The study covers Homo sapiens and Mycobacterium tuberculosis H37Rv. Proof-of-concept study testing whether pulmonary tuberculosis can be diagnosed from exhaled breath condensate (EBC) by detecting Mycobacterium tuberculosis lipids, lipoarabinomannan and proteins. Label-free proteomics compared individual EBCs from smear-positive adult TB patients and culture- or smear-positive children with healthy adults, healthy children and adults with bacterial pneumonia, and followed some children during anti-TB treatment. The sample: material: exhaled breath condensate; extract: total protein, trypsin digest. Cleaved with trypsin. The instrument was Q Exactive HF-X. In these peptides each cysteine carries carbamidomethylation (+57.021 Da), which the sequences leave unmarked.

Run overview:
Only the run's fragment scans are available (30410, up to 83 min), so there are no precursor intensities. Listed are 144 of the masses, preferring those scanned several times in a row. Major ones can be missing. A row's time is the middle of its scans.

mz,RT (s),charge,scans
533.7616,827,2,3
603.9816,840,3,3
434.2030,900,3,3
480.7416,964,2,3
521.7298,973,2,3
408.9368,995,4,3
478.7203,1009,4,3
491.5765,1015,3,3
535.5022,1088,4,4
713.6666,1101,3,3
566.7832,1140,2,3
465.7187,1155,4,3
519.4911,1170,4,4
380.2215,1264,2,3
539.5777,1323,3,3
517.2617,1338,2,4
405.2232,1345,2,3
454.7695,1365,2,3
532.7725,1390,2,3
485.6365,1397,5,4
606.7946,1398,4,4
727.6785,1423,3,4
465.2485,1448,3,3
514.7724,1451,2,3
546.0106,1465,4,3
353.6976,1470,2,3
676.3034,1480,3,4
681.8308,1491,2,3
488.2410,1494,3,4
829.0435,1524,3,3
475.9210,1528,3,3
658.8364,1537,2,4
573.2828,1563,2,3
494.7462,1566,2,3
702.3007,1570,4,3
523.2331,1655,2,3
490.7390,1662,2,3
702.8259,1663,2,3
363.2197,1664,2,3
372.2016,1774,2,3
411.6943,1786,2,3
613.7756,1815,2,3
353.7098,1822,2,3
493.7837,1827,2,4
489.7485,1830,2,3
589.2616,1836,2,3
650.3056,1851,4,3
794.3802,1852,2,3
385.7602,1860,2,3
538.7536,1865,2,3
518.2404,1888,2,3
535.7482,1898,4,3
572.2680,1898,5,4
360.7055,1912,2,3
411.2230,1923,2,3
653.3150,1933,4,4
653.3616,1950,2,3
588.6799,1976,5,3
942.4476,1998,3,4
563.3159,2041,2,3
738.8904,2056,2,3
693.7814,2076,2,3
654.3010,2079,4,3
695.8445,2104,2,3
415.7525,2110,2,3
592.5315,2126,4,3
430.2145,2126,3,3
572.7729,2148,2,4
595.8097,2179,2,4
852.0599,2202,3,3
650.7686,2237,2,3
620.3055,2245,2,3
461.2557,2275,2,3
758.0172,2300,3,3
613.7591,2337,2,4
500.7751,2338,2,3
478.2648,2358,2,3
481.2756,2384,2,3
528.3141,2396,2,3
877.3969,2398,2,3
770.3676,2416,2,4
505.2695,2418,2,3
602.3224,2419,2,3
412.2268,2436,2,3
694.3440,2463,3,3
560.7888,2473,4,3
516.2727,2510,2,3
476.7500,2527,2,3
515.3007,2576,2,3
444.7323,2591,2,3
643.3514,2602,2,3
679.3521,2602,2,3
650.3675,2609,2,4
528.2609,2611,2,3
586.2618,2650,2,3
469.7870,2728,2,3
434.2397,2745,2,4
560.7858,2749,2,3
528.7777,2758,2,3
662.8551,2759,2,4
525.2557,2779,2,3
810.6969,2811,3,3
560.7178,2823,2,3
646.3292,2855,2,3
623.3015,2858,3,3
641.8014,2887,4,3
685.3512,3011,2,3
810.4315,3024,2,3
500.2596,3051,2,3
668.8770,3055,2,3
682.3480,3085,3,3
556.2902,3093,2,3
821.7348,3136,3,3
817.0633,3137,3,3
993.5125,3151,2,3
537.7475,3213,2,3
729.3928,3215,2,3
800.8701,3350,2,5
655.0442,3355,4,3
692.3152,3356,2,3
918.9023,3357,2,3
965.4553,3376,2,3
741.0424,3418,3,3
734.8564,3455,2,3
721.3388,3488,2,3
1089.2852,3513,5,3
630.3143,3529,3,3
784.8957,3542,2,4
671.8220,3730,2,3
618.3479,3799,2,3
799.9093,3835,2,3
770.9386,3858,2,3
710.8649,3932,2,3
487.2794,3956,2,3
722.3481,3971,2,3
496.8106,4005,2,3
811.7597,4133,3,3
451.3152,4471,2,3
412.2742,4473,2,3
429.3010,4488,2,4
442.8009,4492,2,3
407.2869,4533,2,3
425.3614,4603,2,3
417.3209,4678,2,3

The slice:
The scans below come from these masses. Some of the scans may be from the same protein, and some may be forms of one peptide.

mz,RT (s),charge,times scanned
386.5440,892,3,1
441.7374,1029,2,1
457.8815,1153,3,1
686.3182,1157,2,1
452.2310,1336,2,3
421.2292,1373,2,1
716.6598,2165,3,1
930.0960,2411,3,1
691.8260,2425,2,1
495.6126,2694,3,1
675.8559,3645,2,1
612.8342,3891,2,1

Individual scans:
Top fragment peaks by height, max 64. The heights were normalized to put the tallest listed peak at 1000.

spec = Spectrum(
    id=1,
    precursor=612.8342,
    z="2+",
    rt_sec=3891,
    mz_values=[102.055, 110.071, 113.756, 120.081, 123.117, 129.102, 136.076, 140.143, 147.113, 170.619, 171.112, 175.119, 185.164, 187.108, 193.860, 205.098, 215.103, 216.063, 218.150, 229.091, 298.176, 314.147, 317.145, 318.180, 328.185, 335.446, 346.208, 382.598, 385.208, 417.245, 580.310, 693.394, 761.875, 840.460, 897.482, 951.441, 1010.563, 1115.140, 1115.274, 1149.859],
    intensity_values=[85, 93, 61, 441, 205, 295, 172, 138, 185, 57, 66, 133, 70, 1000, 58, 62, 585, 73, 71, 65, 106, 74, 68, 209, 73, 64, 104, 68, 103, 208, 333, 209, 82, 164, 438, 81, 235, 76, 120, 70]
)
Fragment ions: {"147.113": "y1", "218.150": "y2", "346.208": "y3", "417.245": "y4", "580.310": "y5", "693.394": "y6", "840.460": "y7", "897.482": "y8", "1010.563": "y9", "215.103": "b2", "328.185": "b3", "385.208": "b4", "129.102": "y1-H2O", "187.108": "a2", "171.112": "int. LG", "205.098": "int. GF", "318.180": "int. LGF", "120.081": "immonium F", "136.076": "immonium Y"}
Leading candidate: DVLGFLYAQAK - 99%
Protein: Phosphoserine phosphatase SerB1 (serB1, P9WGJ3)

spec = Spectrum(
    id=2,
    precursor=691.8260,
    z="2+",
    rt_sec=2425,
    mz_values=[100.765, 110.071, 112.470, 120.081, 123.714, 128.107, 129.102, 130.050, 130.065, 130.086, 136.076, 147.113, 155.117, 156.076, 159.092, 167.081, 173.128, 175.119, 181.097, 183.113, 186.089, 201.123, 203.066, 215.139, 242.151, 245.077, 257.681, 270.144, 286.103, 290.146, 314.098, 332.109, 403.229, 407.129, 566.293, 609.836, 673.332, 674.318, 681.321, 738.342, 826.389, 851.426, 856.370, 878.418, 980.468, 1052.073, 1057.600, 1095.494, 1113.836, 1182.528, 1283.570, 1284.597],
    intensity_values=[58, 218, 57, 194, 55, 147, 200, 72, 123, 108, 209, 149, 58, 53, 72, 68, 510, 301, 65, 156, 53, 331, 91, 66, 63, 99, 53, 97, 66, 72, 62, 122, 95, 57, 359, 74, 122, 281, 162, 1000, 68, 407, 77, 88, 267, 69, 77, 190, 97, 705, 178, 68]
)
Fragment ions: {"175.119": "y1", "290.146": "y2", "403.229": "y3", "566.293": "y4", "681.321": "y5", "738.342": "y6", "851.426": "y7", "980.468": "y8", "1095.494": "y9", "1182.528": "y10", "1283.570": "y11", "201.123": "b2", "183.113": "b2-H2O", "270.144": "b3-H2O", "173.128": "a2", "203.066": "int. SD", "245.077": "int. DE", "314.098": "int. SDE-H2O", "332.109": "int. SDE", "136.076": "immonium Y"}
Leading candidate: VTSDELGDYIDR - 99%
Protein: Sulfite reductase [ferredoxin] (sir, P9WJ03)

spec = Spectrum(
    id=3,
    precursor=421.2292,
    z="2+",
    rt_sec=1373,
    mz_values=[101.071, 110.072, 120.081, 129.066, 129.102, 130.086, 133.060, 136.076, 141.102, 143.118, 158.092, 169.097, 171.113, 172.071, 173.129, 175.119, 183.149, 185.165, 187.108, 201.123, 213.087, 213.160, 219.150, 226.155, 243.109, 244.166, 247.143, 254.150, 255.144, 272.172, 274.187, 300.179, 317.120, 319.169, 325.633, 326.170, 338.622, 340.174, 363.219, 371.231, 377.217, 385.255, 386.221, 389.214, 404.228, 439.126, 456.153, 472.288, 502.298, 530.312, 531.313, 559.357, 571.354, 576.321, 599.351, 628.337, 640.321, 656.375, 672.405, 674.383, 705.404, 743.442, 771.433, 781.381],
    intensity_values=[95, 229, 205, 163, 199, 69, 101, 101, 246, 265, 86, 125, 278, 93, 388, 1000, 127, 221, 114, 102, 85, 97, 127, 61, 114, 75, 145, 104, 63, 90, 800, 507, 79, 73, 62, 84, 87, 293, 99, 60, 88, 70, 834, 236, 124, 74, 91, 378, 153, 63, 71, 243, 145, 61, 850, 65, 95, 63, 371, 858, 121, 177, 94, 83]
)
Fragment ions: {"175.119": "y1", "274.187": "y2", "389.214": "y3", "502.298": "y4", "599.351": "y5", "300.179": "y5^2", "129.066": "b2", "243.109": "b3", "158.092": "y1-NH3", "101.071": "a2", "326.170": "int. PLD"}
Leading candidate: AGNPLDVR - 99%
Protein: Sulfite reductase [ferredoxin] (sir, P9WJ03)
Further peaks fit a co-eluting peptide: VATVSLPR (2+, m/z 421.76): b2 171.113, y2 272.172, b4 371.231, y3 385.255, y4 472.288, y5 571.354, y6 672.405, y7 743.442

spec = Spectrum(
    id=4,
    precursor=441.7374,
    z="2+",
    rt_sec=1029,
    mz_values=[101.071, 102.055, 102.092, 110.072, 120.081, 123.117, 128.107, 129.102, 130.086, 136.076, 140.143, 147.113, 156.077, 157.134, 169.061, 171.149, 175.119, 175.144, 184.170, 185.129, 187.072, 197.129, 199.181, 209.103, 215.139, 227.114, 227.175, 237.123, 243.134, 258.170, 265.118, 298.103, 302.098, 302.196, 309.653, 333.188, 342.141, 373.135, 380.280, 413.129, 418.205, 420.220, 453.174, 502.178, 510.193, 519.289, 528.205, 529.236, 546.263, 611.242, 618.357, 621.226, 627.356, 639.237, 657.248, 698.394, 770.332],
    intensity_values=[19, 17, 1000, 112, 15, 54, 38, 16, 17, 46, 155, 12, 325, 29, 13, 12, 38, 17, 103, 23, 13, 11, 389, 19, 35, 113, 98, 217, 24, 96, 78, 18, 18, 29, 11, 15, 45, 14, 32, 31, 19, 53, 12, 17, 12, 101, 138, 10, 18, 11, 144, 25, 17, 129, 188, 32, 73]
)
Fragment ions: {"175.119": "y1", "333.188": "y3", "420.220": "y4", "519.289": "y5", "618.357": "y6", "265.118": "b2", "237.123": "a2", "136.076": "immonium Y"}
Leading candidate: TYVVSGTR - 99%
Protein: Possible conserved transmembrane protein (Rv3437, I6YG51)

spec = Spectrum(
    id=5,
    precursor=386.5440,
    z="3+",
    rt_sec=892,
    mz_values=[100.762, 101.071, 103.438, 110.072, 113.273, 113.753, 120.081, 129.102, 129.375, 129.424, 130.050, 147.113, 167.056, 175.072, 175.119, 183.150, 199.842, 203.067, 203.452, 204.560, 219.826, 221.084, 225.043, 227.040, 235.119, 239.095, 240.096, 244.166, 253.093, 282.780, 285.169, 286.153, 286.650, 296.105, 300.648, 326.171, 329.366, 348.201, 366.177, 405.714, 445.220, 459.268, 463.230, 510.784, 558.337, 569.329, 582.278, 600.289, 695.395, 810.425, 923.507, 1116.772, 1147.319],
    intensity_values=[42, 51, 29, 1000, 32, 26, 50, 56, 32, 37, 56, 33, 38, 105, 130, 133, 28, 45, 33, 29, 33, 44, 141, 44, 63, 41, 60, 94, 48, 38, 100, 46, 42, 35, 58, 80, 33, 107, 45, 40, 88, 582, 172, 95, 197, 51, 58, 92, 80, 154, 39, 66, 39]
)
Fragment ions: {"175.119": "y1", "459.268": "y4", "558.337": "y5", "695.395": "y6", "810.425": "y7", "405.714": "y7^2", "923.507": "y8", "510.784": "y9^2", "235.119": "b2", "348.201": "b3", "463.230": "b4", "600.289": "b5", "300.648": "b5^2", "285.169": "y2-H2O", "286.153": "y2-NH3", "445.220": "b4-H2O", "582.278": "b5-H2O", "253.093": "int. DH", "326.171": "int. PID", "366.177": "int. IDH", "101.071": "immonium Q", "110.072": "immonium H"}
Leading candidate: HPIDHVGVQR - 99%
Protein: Sulfite reductase [ferredoxin] (sir, P9WJ03)

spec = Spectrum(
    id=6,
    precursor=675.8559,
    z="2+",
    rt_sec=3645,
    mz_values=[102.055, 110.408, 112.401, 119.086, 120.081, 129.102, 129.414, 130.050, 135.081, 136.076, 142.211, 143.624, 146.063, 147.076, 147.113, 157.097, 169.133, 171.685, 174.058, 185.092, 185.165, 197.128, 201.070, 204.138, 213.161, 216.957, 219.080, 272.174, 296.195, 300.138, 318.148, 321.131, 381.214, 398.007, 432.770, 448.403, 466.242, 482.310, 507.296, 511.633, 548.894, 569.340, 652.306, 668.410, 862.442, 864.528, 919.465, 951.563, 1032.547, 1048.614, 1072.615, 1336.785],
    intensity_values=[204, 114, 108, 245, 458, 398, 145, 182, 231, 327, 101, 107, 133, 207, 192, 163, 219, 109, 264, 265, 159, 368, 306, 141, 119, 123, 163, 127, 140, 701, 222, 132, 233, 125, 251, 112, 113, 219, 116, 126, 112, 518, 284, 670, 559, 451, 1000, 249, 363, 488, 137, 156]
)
Fragment ions: {"272.174": "y2", "482.310": "y4", "569.340": "y5", "668.410": "y6", "864.528": "y8", "432.770": "y8^2", "951.563": "y9", "1048.614": "y10", "174.058": "b1", "146.063": "a1", "296.195": "int. PVV", "381.214": "int. PSPV", "102.055": "immonium E"}
Leading candidate: (+42.01)-MEPSPVVSPLPR - 98%
Protein: Probable conserved membrane protein (Rv1624c, O06141)

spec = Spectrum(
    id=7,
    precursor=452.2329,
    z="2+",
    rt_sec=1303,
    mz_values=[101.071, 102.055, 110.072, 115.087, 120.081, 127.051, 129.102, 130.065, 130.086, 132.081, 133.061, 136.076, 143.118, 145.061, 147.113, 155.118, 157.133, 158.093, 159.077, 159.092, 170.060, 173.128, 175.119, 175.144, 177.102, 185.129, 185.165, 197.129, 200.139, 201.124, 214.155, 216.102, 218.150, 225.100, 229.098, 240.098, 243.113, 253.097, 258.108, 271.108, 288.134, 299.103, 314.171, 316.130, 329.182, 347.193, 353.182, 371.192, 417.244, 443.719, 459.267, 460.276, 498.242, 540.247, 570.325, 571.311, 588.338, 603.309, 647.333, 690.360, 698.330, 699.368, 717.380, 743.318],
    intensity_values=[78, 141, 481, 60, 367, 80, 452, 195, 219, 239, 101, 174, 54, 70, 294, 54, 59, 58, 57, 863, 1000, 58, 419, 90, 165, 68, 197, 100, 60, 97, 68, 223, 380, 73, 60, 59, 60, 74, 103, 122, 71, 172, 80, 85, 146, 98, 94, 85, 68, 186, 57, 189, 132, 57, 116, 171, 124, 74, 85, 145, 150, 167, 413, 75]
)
Fragment ions: {"147.113": "y1", "218.150": "y2", "347.193": "y3", "460.276": "y4", "588.338": "y5", "717.380": "y6", "316.130": "b2", "129.102": "y1-H2O", "130.086": "y1-NH3", "200.139": "y2-H2O", "201.124": "y2-NH3", "329.182": "y3-H2O", "570.325": "y5-H2O", "571.311": "y5-NH3", "699.368": "y6-H2O", "540.247": "b4-NH3", "288.134": "a2", "443.719": "precursor-NH3^2", "314.171": "int. IEA", "353.182": "int. EQI-H2O", "371.192": "int. EQI", "101.071": "immonium Q", "102.055": "immonium E", "159.092": "immonium W"}
Leading candidate: WEQIEAK - 99%
Protein: Ribonuclease E (rne, P71905)

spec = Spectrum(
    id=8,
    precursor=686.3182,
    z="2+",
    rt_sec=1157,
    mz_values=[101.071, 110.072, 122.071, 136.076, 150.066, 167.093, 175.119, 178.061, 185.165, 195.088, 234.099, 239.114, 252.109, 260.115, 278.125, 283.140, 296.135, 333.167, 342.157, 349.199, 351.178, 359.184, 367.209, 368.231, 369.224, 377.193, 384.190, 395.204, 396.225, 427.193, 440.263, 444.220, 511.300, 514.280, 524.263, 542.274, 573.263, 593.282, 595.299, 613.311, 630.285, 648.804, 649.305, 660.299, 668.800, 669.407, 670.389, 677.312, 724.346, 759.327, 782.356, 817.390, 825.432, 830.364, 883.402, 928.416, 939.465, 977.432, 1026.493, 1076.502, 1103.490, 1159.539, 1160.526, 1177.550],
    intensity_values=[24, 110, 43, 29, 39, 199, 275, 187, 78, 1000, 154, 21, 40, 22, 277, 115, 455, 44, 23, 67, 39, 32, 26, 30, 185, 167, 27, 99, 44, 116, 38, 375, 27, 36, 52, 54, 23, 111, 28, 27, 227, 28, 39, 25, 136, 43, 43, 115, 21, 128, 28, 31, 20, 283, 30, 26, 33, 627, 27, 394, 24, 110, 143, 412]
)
Fragment ions: {"175.119": "y1", "444.220": "y4", "573.263": "y5", "630.285": "y6", "759.327": "y7", "830.364": "y8", "977.432": "y9", "1076.502": "y10", "1177.550": "y11", "195.088": "b2", "296.135": "b3", "395.204": "b4", "542.274": "b5", "613.311": "b6", "928.416": "b9", "427.193": "y4-NH3", "1159.539": "y11-H2O", "1160.526": "y11-NH3", "648.804": "y12-H2O^2", "278.125": "b3-H2O", "377.193": "b4-H2O", "524.263": "b5-H2O", "595.299": "b6-H2O", "724.346": "b7-H2O", "167.093": "a2", "367.209": "a4", "514.280": "a5", "677.312": "precursor-H2O^2", "239.114": "int. HT", "110.072": "immonium H", "649.305": "y12-H2O^2 isotope"}
Leading candidate: GHTVFAEGEPGDR - 99%
Protein: CRP-like cAMP-activated global transcriptional regulator (crp, P9WMH3)

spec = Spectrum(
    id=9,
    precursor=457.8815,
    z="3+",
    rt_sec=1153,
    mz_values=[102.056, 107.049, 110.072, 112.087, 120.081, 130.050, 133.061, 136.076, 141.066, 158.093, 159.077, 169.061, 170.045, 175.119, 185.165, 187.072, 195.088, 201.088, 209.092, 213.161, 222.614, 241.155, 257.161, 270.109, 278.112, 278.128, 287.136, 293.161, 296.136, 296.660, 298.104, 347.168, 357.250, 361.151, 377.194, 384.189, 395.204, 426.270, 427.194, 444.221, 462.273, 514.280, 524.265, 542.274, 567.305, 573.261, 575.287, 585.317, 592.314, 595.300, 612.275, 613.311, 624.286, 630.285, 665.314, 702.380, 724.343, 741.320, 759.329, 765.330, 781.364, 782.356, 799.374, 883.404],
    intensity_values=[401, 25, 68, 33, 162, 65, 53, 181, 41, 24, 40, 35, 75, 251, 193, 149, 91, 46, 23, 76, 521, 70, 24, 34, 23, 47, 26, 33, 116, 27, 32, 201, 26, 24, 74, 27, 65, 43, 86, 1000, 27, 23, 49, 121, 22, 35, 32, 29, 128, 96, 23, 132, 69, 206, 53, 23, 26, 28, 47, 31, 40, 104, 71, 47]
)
Same neutral mass as scan 8, in a different charge state and at about the same time. Recurring here: that scan's b4, b5, b6, y1, y4, y5, y6 and y7.
Fragment ions: {"175.119": "y1", "347.168": "y3", "444.221": "y4", "222.614": "y4^2", "573.261": "y5", "287.136": "y5^2", "630.285": "y6", "759.329": "y7", "195.088": "b2", "296.136": "b3", "395.204": "b4", "542.274": "b5", "613.311": "b6", "799.374": "b8", "158.093": "y1-NH3", "427.194": "y4-NH3", "612.275": "y6-H2O", "741.320": "y7-H2O", "278.128": "b3-H2O", "377.194": "b4-H2O", "524.265": "b5-H2O", "595.300": "b6-H2O", "724.343": "b7-H2O", "781.364": "b8-H2O", "514.280": "a5", "585.317": "a6", "159.077": "int. EG-CO", "169.061": "int. EG-H2O", "187.072": "int. EG", "201.088": "int. AE", "270.109": "int. PGD", "102.056": "immonium E", "110.072": "immonium H", "112.087": "immonium R-NH3", "120.081": "immonium F"}
Leading candidate: GHTVFAEGEPGDR - 99%
Protein: CRP-like cAMP-activated global transcriptional regulator (crp, P9WMH3)

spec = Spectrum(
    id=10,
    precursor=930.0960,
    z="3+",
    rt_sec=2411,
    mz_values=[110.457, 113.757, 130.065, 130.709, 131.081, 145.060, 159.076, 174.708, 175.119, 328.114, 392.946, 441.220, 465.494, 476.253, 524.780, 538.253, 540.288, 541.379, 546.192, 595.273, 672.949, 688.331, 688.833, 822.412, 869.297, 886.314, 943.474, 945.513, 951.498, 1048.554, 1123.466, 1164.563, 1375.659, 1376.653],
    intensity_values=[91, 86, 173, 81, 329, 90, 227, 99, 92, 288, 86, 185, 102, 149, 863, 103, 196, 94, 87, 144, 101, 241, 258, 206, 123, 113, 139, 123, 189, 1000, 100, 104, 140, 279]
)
Fragment ions: {"175.119": "y1", "441.220": "y3", "540.288": "y4", "951.498": "y8", "476.253": "y8^2", "1048.554": "y9", "524.780": "y9^2", "1375.659": "y12", "688.331": "y12^2", "159.076": "b2", "886.314": "b10-H2O", "131.081": "a2", "145.060": "int. SG", "328.114": "int. PDD", "538.253": "int. PLPDD", "688.833": "y12^2 isotope"}
Leading candidate: SASGDDNDAALEGPLPDDPPNTVVHER - 90%
Protein: Ribonuclease E (rne, P71905)

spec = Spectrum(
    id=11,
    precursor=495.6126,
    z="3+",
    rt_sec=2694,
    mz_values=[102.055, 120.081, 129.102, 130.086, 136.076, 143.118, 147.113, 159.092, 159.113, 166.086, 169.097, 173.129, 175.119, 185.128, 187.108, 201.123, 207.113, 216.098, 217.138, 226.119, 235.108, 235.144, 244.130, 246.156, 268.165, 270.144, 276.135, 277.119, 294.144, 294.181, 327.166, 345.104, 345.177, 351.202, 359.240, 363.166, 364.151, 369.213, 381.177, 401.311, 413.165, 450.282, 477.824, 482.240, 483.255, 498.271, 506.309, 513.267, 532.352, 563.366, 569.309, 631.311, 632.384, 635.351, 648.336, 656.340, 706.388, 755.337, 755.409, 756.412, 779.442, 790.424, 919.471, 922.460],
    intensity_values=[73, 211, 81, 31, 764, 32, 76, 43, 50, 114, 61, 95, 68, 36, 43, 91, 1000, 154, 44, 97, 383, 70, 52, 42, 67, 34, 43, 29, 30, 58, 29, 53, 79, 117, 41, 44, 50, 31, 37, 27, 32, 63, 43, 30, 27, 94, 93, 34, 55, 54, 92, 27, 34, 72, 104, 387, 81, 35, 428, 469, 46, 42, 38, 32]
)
Fragment ions: {"175.119": "y1", "246.156": "y2", "359.240": "y3", "506.309": "y4", "635.351": "y5", "706.388": "y6", "922.460": "y8", "450.282": "b4", "563.366": "b5", "779.442": "b7", "632.384": "b6-H2O", "102.055": "immonium E", "120.081": "immonium F"}
Leading candidate: RPPVLSEAEFLAR - 99%
Protein: Ribonuclease E (rne, P71905)
Further peaks fit a co-eluting peptide: AYVSAFGFK (2+, m/z 495.26): y1 147.113, b2 235.108, y2 294.181, y3 351.202, y4 498.271, y5 569.309, y6 656.340, y7 755.409

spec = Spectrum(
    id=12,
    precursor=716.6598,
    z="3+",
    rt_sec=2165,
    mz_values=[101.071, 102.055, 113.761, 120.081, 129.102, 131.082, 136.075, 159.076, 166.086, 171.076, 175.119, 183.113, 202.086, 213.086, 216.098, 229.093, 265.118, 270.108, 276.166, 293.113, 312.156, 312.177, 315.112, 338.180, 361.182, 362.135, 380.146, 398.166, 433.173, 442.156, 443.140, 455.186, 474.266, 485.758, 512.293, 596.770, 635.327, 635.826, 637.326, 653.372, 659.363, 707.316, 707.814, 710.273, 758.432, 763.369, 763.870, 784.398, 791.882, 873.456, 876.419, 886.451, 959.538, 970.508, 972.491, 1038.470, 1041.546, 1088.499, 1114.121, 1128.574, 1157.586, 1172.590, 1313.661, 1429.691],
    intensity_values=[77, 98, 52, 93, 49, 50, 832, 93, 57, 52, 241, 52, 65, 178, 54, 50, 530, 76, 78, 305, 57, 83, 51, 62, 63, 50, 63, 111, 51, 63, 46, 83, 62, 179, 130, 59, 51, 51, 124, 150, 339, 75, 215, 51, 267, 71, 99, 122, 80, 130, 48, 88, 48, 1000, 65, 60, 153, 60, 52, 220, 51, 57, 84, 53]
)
Fragment ions: {"175.119": "y1", "312.177": "y2", "512.293": "y4", "659.363": "y5", "758.432": "y6", "873.456": "y7", "970.508": "y8", "485.758": "y8^2", "1041.546": "y9", "1128.574": "y10", "1313.661": "y12", "763.369": "y14^2", "791.882": "y15^2", "293.113": "b2", "380.146": "b3", "362.135": "b3-H2O", "433.173": "b4-H2O", "265.118": "a2", "131.082": "int. SA-CO", "159.076": "int. SA", "213.086": "int. PD", "216.098": "int. QS", "270.108": "int. DGP", "312.156": "int. PDV", "338.180": "int. TVH", "398.166": "int. PDGQ", "101.071": "immonium Q", "102.055": "immonium E", "120.081": "immonium F", "136.075": "immonium Y", "763.870": "y14^2 isotope"}
Leading candidate: YESADGPDGQSAPDVFTVHR - 99%
Protein: Ribonuclease E (rne, P71905)

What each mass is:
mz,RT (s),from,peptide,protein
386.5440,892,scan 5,HPIDHVGVQR,sir
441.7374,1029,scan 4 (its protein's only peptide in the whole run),TYVVSGTR,Possible conserved transmembrane protein (I6YG51) (rests on one peptide)
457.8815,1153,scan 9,GHTVFAEGEPGDR,crp
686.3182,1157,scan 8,GHTVFAEGEPGDR,crp
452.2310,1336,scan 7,WEQIEAK,rne
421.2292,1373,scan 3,AGNPLDVR,sir
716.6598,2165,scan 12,YESADGPDGQSAPDVFTVHR,rne
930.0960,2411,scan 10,SASGDDNDAALEGPLPDDPPNTVVHER,rne
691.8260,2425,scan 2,VTSDELGDYIDR,sir
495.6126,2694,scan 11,RPPVLSEAEFLAR,rne
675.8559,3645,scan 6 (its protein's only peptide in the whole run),(+42.01)-MEPSPVVSPLPR,Probable conserved membrane protein (O06141) (rests on one peptide)
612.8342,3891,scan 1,DVLGFLYAQAK,serB1

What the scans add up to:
- Scans 2, 3 and 5: 3 peptides of Sulfite reductase [ferredoxin] (sir, P9WJ03). These scans cover residues 32-39, 327-336 and 516-527 of its 555 residues.
- Scans 7, 10, 11 and 12: 4 peptides of Ribonuclease E (rne, P71905). These scans cover residues 240-266, 313-325, 523-529 and 595-614 of its 953 residues.